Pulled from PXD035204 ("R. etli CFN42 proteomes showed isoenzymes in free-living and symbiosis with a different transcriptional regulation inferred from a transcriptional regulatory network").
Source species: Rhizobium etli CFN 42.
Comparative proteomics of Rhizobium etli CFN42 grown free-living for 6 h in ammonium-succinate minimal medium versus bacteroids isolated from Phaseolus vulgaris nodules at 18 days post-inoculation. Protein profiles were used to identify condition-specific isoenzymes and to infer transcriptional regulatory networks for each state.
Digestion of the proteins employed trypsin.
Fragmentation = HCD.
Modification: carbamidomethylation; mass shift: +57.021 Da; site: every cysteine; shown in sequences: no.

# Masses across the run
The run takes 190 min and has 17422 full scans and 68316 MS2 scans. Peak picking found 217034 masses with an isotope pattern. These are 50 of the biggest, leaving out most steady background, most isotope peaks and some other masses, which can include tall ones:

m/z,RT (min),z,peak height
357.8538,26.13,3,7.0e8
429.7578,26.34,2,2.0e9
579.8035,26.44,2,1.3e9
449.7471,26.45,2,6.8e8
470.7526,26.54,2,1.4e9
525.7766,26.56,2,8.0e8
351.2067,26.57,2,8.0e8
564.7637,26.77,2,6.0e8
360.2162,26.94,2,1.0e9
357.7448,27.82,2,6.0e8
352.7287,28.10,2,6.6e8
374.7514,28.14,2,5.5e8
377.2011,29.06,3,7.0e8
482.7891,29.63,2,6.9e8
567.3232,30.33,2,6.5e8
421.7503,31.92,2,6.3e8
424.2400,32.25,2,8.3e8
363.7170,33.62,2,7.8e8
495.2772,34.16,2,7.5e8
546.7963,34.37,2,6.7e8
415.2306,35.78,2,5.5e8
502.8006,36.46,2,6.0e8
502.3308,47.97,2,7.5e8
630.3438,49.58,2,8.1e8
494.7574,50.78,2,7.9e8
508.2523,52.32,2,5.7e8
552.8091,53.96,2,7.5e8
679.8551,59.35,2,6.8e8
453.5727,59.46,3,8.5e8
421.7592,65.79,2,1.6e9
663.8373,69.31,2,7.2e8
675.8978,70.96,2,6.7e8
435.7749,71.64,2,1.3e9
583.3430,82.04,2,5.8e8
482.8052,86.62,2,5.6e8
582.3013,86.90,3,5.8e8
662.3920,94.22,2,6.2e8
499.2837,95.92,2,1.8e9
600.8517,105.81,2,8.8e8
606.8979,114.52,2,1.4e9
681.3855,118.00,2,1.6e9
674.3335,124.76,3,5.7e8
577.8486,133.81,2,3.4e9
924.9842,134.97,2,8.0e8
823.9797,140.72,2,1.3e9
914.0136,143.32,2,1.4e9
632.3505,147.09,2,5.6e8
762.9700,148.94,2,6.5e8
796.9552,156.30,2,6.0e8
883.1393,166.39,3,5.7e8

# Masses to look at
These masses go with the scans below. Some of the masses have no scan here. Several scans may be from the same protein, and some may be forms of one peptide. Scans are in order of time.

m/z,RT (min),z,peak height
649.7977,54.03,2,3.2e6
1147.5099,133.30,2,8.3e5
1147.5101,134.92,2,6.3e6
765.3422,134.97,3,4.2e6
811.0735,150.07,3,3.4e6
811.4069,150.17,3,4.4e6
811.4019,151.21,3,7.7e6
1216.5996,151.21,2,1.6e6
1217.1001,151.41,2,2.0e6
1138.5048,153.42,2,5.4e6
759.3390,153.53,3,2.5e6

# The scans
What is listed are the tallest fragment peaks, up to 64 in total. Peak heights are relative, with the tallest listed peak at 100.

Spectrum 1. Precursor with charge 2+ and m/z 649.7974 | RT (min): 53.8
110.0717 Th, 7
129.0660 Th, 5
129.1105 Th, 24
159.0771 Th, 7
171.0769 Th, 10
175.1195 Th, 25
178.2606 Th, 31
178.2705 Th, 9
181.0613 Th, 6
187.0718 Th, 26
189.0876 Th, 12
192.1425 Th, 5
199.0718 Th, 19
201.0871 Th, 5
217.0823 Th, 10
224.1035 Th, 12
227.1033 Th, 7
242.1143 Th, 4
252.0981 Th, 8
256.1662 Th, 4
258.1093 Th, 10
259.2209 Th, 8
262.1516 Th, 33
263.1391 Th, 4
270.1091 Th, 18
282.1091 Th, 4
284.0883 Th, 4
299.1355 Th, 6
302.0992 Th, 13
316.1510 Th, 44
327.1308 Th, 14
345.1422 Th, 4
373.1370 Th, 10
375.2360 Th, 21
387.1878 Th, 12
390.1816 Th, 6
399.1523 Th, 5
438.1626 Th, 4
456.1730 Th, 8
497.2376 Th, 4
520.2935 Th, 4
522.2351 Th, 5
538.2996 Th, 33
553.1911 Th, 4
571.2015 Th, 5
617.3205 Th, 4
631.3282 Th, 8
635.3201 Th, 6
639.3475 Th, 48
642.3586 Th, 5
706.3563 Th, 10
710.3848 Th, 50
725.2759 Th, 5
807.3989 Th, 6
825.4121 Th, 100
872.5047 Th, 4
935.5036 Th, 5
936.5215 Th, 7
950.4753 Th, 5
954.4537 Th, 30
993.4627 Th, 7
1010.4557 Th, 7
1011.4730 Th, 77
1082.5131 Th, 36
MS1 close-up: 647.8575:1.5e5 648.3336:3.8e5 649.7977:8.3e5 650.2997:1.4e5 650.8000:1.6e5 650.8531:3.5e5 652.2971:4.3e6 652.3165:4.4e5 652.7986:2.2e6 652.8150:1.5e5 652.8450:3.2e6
Peaks accounted for: internal AG (129.0660); internal SA (159.0771); y1 (175.1195); internal GE (187.0718); a2 (189.0876); b2-H2O (199.0718); b2 (217.0823); internal AGE (258.1093); y2 (262.1516); b3-H2O (270.1091); internal GED-H2O (284.0883); internal GED (302.0992); b4-H2O (327.1308); b4 (345.1422); internal AGED (373.1370); y3 (375.2360); b5-H2O (456.1730); y9-H2O 2+ (497.2376); y4-H2O (520.2935); y4 (538.2996); b6-H2O (571.2015); y5 (639.3475); y6 (710.3848); y7-H2O (807.3989); y7 (825.4121); y8 (954.4537); y9-H2O (993.4627); y9 (1011.4730); y10 (1082.5131)
Matches:
- ESAGEDATYISR, 0.99

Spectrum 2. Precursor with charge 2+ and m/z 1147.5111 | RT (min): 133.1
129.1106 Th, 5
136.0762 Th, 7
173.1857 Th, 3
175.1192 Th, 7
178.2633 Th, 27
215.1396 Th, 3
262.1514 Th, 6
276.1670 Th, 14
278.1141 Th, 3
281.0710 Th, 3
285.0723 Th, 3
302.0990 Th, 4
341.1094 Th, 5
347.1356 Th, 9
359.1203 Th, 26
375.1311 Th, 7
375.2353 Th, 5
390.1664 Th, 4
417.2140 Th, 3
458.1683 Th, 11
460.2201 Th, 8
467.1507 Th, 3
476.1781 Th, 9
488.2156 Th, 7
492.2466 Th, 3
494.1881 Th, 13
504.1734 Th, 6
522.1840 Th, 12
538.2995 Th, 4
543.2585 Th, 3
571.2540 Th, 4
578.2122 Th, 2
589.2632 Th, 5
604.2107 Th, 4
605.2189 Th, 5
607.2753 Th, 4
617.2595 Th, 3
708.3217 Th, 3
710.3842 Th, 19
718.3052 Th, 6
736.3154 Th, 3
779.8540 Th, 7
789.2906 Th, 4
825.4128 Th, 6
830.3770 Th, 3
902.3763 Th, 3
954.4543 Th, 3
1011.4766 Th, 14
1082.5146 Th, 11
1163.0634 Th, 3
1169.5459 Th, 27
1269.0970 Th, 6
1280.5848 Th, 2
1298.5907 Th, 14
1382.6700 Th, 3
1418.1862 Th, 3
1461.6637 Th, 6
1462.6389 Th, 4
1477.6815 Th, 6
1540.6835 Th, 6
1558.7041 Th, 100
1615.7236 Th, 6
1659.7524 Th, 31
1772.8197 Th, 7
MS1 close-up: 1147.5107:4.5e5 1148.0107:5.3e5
Compared with scan 1, this peptide measures about 995.43 Da heavier. The peaks in common include that scan's y2, y3, y4, y6, y7, y8, y9 and y10.
Peaks accounted for: immonium Y (136.0762); y1 (175.1192); internal IT (215.1396); y2 (262.1514); internal GGY (278.1141); b3-NH3 (285.0723); b3 (302.0990); b4-H2O (341.1094); b4 (359.1203); y3 (375.2353); internal PYE (390.1664); a5 (494.1881); b5-H2O (504.1734); b5 (522.1840); y4 (538.2995); b6-H2O (617.2595); a7 (708.3217); y6 (710.3842); b7-H2O (718.3052); b7 (736.3154); y14 2+ (779.8540); y7 (825.4128); y15 2+ (830.3770); y8 (954.4543); y9 (1011.4766); y10 (1082.5146); y11 (1169.5459); y12-H2O (1280.5848); y12 (1298.5907); y13 (1461.6637); y14-H2O (1540.6835); y14 (1558.7041); y15 (1659.7524)
Matches:
- EN[+0.9840]GGYITPYESAGEDATYISR, 0.95

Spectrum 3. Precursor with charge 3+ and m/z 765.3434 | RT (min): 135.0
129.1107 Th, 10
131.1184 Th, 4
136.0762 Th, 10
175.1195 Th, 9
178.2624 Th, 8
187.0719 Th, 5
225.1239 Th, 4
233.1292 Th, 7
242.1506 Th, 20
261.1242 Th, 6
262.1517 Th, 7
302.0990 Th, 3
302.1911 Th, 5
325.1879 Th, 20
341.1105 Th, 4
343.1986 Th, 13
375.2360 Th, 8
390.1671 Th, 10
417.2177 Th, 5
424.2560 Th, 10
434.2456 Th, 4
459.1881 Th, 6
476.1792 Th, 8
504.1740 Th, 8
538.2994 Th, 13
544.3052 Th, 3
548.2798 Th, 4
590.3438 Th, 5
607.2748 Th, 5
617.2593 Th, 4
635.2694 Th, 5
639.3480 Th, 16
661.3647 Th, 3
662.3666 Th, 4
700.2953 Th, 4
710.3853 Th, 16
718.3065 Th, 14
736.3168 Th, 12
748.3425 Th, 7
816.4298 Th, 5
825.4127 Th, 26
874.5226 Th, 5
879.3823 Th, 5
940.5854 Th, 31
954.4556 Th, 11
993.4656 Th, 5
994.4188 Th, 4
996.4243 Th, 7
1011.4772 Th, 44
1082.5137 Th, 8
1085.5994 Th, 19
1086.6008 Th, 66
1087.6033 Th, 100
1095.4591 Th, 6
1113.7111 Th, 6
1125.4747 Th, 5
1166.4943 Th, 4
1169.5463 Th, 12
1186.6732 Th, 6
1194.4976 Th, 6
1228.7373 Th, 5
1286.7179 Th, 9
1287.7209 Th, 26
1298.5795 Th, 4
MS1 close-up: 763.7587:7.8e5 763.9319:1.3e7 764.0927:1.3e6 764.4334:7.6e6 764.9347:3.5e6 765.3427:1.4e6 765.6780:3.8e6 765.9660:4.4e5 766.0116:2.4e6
The same neutral mass as scan 2, at another charge, but 2 min later. The peaks in common include scan 2's y4, y6, y7, y8, y9, y10, y11 and y12.
Peaks accounted for: immonium Y (136.0762); y1 (175.1195); y2 (262.1517); b3 (302.0990); b4-H2O (341.1105); y3 (375.2360); internal PYE (390.1671); b5-H2O (504.1740); y4 (538.2994); a6 (607.2748); b6-H2O (617.2593); b6 (635.2694); y5 (639.3480); y6 (710.3853); b7-H2O (718.3065); b7 (736.3168); y7 (825.4127); y8 (954.4556); y9-H2O (993.4656); b9 (996.4243); y9 (1011.4772); y10 (1082.5137); b10 (1125.4747); y11 (1169.5463); b11-H2O (1194.4976); y12 (1298.5795)
Matches:
- EN[+0.9840]GGYITPYESAGEDATYISR, 0.95

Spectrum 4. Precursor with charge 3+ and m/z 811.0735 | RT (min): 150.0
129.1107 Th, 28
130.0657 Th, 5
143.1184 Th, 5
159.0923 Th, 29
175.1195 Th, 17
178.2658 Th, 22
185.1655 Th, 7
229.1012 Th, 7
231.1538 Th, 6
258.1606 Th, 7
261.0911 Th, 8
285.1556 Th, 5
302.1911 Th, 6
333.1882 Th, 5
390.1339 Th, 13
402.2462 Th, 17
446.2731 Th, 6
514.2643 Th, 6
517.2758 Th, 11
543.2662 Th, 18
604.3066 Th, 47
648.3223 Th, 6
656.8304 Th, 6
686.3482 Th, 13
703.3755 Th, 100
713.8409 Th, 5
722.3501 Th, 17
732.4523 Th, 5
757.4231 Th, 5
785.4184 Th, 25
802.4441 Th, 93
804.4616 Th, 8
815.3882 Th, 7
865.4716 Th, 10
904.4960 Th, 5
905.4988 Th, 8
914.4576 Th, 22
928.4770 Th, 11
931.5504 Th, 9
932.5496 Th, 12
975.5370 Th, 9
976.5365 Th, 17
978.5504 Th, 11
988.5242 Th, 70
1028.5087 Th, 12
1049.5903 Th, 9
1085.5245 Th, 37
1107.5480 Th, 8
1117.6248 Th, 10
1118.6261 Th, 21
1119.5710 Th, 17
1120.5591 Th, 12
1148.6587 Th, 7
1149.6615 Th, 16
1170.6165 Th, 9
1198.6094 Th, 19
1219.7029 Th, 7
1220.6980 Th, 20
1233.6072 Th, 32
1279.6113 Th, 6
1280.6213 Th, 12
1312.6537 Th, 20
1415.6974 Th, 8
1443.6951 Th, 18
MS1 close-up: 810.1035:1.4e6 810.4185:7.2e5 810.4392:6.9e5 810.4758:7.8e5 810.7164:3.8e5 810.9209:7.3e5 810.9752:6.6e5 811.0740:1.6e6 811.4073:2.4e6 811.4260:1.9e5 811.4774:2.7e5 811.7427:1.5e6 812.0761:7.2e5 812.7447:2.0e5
Peaks accounted for: immonium W (159.0923); y1 (175.1195); internal NGL (285.1556); y3 (402.2462); b4 (514.2643); y4 (517.2758); b10 2+ (543.2662); y5 (604.3066); b12-NH3 2+ (648.3223); b12 2+ (656.8304); b6 (686.3482); y6 (703.3755); b13-NH3 2+ (713.8409); b13 2+ (722.3501); a7 (757.4231); b7 (785.4184); y7 (802.4441); b14 2+ (815.3882); b8 (914.4576); y8 (988.5242); b9 (1028.5087); b10 (1085.5245); y9 (1119.5710); a11 (1170.6165); b11 (1198.6094); y10 (1233.6072); b12 (1312.6537); a13 (1415.6974); b13 (1443.6951)
Matches:
- IREDATVENGLNMWVVSDNLR, 0.99

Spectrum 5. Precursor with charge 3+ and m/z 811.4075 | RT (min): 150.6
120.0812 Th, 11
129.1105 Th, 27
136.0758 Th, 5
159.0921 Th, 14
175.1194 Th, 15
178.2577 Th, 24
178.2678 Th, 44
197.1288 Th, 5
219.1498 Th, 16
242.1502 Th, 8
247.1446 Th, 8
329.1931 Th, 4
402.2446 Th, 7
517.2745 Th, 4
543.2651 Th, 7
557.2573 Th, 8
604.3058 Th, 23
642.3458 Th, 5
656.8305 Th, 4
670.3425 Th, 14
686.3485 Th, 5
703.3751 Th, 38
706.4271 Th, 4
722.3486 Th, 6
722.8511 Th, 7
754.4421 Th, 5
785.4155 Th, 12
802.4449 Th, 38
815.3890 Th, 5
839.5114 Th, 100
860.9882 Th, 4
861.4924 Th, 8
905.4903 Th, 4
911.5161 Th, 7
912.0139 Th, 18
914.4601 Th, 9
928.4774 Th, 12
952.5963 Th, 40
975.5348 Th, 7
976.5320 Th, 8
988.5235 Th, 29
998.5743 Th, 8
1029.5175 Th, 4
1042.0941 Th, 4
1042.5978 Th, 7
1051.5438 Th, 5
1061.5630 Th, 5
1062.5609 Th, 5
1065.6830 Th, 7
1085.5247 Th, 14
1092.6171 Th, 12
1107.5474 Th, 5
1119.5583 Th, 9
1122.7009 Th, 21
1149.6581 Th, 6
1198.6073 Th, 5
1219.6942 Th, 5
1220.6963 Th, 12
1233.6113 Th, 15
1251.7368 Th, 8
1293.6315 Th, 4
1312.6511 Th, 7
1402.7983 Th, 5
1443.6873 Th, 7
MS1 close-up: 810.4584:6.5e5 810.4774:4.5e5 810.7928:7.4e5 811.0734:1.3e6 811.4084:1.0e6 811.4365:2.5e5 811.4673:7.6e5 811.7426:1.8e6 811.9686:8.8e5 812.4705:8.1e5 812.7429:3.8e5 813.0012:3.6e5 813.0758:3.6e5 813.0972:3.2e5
Peaks accounted for: immonium W (159.0921); y1 (175.1194); y3 (402.2446); y4 (517.2745); b10 2+ (543.2651); y5 (604.3058); b12 2+ (656.8305); b6 (686.3485); y6 (703.3751); b13 2+ (722.3486); b13 2+ M+1 (722.8511); b7 (785.4155); y7 (802.4449); b14 2+ (815.3890); b8 (914.4601); y8 (988.5235); b10 (1085.5247); y9 (1119.5583); b11 (1198.6073); y10 (1233.6113); b12 (1312.6511); b13 (1443.6873)
Matches:
- IREDATVENGLNMWVVSDNLR picked at isotope +1, 0.99

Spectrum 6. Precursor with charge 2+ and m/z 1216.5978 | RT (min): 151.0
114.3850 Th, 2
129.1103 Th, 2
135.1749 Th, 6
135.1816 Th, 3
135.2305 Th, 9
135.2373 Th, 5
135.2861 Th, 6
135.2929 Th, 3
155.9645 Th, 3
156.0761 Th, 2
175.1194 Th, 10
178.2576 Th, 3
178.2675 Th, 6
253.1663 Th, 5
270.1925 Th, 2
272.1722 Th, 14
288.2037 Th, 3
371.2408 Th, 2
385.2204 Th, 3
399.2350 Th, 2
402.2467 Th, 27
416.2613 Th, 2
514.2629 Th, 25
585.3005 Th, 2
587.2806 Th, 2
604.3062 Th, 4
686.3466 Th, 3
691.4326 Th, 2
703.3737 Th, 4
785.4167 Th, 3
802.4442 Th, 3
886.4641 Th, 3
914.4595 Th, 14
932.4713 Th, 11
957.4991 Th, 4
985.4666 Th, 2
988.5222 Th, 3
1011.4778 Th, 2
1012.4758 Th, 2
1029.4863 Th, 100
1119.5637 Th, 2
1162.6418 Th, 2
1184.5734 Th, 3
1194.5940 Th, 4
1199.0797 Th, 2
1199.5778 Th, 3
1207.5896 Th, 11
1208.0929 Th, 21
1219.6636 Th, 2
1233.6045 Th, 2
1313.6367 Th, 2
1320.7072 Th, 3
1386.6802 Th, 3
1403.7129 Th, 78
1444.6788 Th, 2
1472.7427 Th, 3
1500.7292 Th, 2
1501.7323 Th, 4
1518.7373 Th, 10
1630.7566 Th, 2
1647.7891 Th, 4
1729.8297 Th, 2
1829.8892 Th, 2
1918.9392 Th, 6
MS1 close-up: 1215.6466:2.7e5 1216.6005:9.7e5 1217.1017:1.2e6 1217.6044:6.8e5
Compared with scan 4, the neutral mass is about 0.98 Da heavier. The peaks in common include scan 4's y1, y3, y5, y6, y7, y8, y9 and y10. Shifted by that mass: that scan's b9 to 1029.4863, b12 to 1313.6367, b13 to 1444.6788.
Peaks accounted for: y1 (175.1194); b2-NH3 (253.1663); b2 (270.1925); y2 (288.2037); a3 (371.2408); y3-NH3 (385.2204); b3 (399.2350); y3 (402.2467); b4 (514.2629); b5 (585.3005); y5-NH3 (587.2806); y5 (604.3062); b6 (686.3466); y6 (703.3737); b7 (785.4167); y7 (802.4442); a8 (886.4641); b8 (914.4595); y8 (988.5222); b9-H2O (1011.4778); b9-H2O M+1 (1012.4758); b9 (1029.4863); y9 (1119.5637); prec-H2O 2+ (1207.5896); prec-NH3 2+ (1208.0929); y10 (1233.6045); b12 (1313.6367); y12-NH3 (1386.6802); y12 (1403.7129); b13 (1444.6788); y13-H2O (1500.7292); y13 (1518.7373); b14 (1630.7566); y14 (1647.7891); b15 (1729.8297); y16-H2O (1829.8892); y17 (1918.9392)
Matches:
- IREDATVEN[+0.9840]GLNMWVVSDNLR, 0.99

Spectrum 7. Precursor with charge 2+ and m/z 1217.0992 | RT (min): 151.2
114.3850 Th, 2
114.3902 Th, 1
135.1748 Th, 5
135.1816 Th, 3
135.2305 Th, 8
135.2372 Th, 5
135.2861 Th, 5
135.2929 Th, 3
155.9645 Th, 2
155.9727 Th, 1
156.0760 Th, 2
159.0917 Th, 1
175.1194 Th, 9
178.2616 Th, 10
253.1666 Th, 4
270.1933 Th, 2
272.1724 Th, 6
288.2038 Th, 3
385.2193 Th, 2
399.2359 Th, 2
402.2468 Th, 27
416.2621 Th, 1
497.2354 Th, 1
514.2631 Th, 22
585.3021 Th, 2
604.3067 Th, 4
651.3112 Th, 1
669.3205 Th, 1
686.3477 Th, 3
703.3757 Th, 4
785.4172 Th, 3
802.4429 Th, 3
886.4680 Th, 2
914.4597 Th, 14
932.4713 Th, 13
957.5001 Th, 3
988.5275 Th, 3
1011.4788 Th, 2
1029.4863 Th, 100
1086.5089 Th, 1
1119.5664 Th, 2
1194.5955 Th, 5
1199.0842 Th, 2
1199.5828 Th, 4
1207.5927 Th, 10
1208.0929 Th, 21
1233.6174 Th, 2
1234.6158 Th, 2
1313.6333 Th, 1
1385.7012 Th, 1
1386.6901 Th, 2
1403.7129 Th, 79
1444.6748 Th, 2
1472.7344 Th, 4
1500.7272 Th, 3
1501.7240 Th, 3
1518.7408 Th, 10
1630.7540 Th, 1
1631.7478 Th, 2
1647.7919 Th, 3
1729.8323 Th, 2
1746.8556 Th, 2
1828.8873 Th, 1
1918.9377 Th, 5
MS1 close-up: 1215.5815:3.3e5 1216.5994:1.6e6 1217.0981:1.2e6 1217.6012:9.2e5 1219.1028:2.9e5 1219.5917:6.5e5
Peaks accounted for: immonium W (159.0917); y1 (175.1194); b2-NH3 (253.1666); b2 (270.1933); y2 (288.2038); y3-NH3 (385.2193); b3 (399.2359); y3 (402.2468); b4-NH3 (497.2354); b4 (514.2631); b5 (585.3021); y5 (604.3067); b6-NH3 (669.3205); b6 (686.3477); y6 (703.3757); b7 (785.4172); y7 (802.4429); a8 (886.4680); b8 (914.4597); y8 (988.5275); b9-H2O (1011.4788); b9 (1029.4863); b10 (1086.5089); y9 (1119.5664); b11 (1199.5828); prec-H2O 2+ (1207.5927); prec-NH3 2+ (1208.0929); y10 (1233.6174); y10 M+1 (1234.6158); b12 (1313.6333); y12-H2O (1385.7012); y12-NH3 (1386.6901); y12 (1403.7129); b13 (1444.6748); y13-H2O (1500.7272); y13-NH3 (1501.7240); y13 (1518.7408); b14 (1630.7540); b14 M+1 (1631.7478); y14 (1647.7919); b15 (1729.8323); y15 (1746.8556); b16 (1828.8873); y17 (1918.9377)
Matches:
- IREDATVEN[+0.9840]GLNMWVVSDNLR picked at isotope +1, 0.90

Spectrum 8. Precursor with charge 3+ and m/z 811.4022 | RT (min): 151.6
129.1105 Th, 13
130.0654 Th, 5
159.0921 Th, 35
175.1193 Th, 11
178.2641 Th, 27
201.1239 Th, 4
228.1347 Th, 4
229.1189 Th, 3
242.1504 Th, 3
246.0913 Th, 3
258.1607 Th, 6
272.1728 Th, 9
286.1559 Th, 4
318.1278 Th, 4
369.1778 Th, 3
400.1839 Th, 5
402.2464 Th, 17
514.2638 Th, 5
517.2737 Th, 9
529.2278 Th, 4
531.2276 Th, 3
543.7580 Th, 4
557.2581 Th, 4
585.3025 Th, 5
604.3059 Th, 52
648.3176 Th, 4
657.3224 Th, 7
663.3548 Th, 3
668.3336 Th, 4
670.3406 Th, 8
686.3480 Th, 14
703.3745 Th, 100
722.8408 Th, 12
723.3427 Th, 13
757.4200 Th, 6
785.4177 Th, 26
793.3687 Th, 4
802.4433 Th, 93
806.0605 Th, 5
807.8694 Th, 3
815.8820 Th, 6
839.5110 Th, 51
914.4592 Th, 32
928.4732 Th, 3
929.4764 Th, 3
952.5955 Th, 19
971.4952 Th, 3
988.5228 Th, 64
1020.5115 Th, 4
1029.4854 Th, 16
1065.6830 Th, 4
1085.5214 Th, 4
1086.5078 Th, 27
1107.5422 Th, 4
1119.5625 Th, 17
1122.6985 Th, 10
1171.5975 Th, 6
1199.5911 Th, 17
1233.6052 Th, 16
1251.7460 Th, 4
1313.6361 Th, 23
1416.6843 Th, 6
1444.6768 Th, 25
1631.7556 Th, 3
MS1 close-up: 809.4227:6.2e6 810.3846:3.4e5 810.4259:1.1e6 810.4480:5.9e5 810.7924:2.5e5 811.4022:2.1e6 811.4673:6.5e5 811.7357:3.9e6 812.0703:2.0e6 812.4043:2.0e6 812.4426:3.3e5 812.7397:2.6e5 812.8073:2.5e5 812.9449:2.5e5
The same neutral mass as scan 6, in a different charge state. The peaks in common include scan 6's y1, y3, y5, y6, y7, y8, y9 and y10.
Peaks accounted for: immonium W (159.0921); y1 (175.1193); internal TV (201.1239); internal LN (228.1347); internal VE (229.1189); internal NM (246.0913); internal WV-CO (258.1607); internal WV (286.1559); internal MW (318.1278); internal N[+0.9840]GLN (400.1839); y3 (402.2464); b4 (514.2638); y4 (517.2737); b10 2+ (543.7580); b5 (585.3025); y5 (604.3059); b12-H2O 2+ (648.3176); b12 2+ (657.3224); b6-H2O (668.3336); b6 (686.3480); y6 (703.3745); b13 2+ (722.8408); b13 2+ M+1 (723.3427); a7 (757.4200); b7 (785.4177); y7 (802.4433); b14 2+ (815.8820); b8 (914.4592); y8-NH3 (971.4952); y8 (988.5228); b9 (1029.4854); b10 (1086.5078); y9 (1119.5625); a11 (1171.5975); b11 (1199.5911); y10 (1233.6052); b12 (1313.6361); a13 (1416.6843); b13 (1444.6768)
Matches:
- IREDATVEN[+0.9840]GLNMWVVSDNLR, 0.99

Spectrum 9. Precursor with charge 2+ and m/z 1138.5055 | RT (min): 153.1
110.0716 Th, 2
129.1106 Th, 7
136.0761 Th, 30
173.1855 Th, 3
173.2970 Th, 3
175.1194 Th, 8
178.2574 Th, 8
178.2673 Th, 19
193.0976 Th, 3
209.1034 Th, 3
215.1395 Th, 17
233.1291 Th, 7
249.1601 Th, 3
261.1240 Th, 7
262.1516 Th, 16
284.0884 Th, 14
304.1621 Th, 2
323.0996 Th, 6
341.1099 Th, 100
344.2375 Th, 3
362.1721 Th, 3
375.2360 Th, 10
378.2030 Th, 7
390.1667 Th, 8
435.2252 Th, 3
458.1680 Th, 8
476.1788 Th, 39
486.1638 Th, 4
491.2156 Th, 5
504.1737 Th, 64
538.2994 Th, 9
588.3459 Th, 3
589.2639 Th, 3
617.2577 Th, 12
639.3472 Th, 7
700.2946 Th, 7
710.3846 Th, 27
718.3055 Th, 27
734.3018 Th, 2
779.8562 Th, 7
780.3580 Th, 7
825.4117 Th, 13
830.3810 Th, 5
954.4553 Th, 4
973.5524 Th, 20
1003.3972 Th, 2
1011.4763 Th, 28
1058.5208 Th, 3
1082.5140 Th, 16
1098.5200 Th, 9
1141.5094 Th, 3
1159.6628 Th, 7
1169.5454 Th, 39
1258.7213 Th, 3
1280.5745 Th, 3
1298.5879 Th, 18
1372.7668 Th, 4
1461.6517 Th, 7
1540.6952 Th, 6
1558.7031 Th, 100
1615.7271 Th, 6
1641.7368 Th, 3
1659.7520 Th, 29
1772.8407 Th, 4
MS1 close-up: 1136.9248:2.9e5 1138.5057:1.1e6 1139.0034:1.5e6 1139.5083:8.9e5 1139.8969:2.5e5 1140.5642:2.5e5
Relative to scan 2, the neutral mass is about 18.01 Da lighter. Shared peaks include that scan's y10, y11, y12, y13, y14, y14 2+, y15 and y15 2+. Moved by the same mass: scan 2's b3 to 284.0884, b4 to 341.1099, b5 to 504.1737, b7 to 718.3055.
Peaks accounted for: immonium Y (136.0761); y1 (175.1194); internal IT (215.1395); internal PY-CO (233.1291); internal PY (261.1240); y2 (262.1516); b3 (284.0884); b4-H2O (323.0996); b4 (341.1099); internal TPY (362.1721); y3 (375.2360); internal YIT (378.2030); internal PYE (390.1667); internal GYIT (435.2252); a5 (476.1788); b5-H2O (486.1638); internal TPYE (491.2156); b5 (504.1737); y4 (538.2994); a6 (589.2639); b6 (617.2577); y5 (639.3472); b7-H2O (700.2946); y6 (710.3846); b7 (718.3055); y14 2+ (779.8562); y14 2+ M+1 (780.3580); y7 (825.4117); y15 2+ (830.3810); y8 (954.4553); y9 (1011.4763); y10 (1082.5140); y11 (1169.5454); y12-H2O (1280.5745); y12 (1298.5879); y13 (1461.6517); y14-H2O (1540.6952); y14 (1558.7031); y15-H2O (1641.7368); y15 (1659.7520); y16 (1772.8407)
Matches:
- EN[-17.0265]GGYITPYESAGEDATYISR, 0.70
- another sequence or form, 0.30

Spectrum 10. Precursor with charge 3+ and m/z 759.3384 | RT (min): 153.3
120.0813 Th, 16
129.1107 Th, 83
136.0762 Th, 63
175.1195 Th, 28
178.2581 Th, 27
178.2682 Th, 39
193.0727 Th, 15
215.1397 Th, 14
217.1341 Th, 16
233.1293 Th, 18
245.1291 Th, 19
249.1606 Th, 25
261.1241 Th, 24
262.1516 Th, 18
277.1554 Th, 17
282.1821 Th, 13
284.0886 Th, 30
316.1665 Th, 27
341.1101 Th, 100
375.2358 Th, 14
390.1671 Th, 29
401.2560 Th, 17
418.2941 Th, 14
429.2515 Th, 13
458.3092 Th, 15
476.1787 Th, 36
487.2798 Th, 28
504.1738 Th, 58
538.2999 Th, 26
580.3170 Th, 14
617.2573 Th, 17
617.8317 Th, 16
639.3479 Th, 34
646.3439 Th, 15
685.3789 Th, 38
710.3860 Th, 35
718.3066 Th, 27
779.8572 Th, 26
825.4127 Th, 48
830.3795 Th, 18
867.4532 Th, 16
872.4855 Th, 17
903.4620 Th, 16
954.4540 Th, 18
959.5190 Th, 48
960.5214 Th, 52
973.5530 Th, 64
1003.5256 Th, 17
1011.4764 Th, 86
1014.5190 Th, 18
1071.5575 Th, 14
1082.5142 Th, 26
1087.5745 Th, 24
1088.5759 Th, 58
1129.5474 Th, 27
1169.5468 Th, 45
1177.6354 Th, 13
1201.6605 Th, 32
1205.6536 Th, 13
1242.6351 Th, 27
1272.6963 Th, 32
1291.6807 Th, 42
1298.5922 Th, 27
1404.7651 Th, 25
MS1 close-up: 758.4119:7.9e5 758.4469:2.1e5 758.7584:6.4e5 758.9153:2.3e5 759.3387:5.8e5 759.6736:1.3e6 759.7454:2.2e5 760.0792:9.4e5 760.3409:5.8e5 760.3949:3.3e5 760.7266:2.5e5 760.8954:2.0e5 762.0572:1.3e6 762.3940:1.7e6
Compared with scan 2, this peptide measures about 18.01 Da lighter. Recurring here: scan 2's y7, y8, y9, y10, y11, y12, y14 2+ and y15 2+. Moved by the same mass: scan 2's b3 to 284.0886, b4 to 341.1101, b5 to 504.1738, b7 to 718.3066.
Peaks accounted for: immonium Y (136.0762); y1 (175.1195); internal IT (215.1397); internal PY-CO (233.1293); internal YI-CO (249.1606); internal PY (261.1241); y2 (262.1516); internal YI (277.1554); b3 (284.0886); b4 (341.1101); y3 (375.2358); internal PYE (390.1671); a5 (476.1787); b5 (504.1738); y4 (538.2999); b6 (617.2573); y5 (639.3479); y6 (710.3860); b7 (718.3066); y14 2+ (779.8572); y7 (825.4127); y15 2+ (830.3795); y8 (954.4540); y9 (1011.4764); y10 (1082.5142); y11 (1169.5468); y12 (1298.5922)
Matches:
- EN[-17.0265]GGYITPYESAGEDATYISR, 0.70
- another sequence or form, 0.30

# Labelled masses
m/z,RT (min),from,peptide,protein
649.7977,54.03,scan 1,ESAGEDATYISR,asd
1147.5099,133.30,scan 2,EN[+0.9840]GGYITPYESAGEDATYISR,asd
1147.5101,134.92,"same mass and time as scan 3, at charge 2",EN[+0.9840]GGYITPYESAGEDATYISR,asd
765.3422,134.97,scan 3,EN[+0.9840]GGYITPYESAGEDATYISR,asd
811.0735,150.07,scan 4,IREDATVENGLNMWVVSDNLR,asd
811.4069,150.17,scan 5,IREDATVENGLNMWVVSDNLR picked at isotope +1,asd
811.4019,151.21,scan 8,IREDATVEN[+0.9840]GLNMWVVSDNLR,asd
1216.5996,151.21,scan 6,IREDATVEN[+0.9840]GLNMWVVSDNLR,asd
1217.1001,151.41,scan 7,IREDATVEN[+0.9840]GLNMWVVSDNLR picked at isotope +1,asd
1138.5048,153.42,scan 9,EN[-17.0265]GGYITPYESAGEDATYISR (uncertain),"asd, if the peptide is right"
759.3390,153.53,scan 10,EN[-17.0265]GGYITPYESAGEDATYISR (uncertain),"asd, if the peptide is right"

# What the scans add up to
- Scans 1, 2, 3, 4, 5, 6, 7 and 8: 3 peptides of Aspartate-semialdehyde dehydrogenase (asd, Q2K2U3). These scans cover residues 276-317 of its 344 residues. Scans 9 and 10 may belong here too.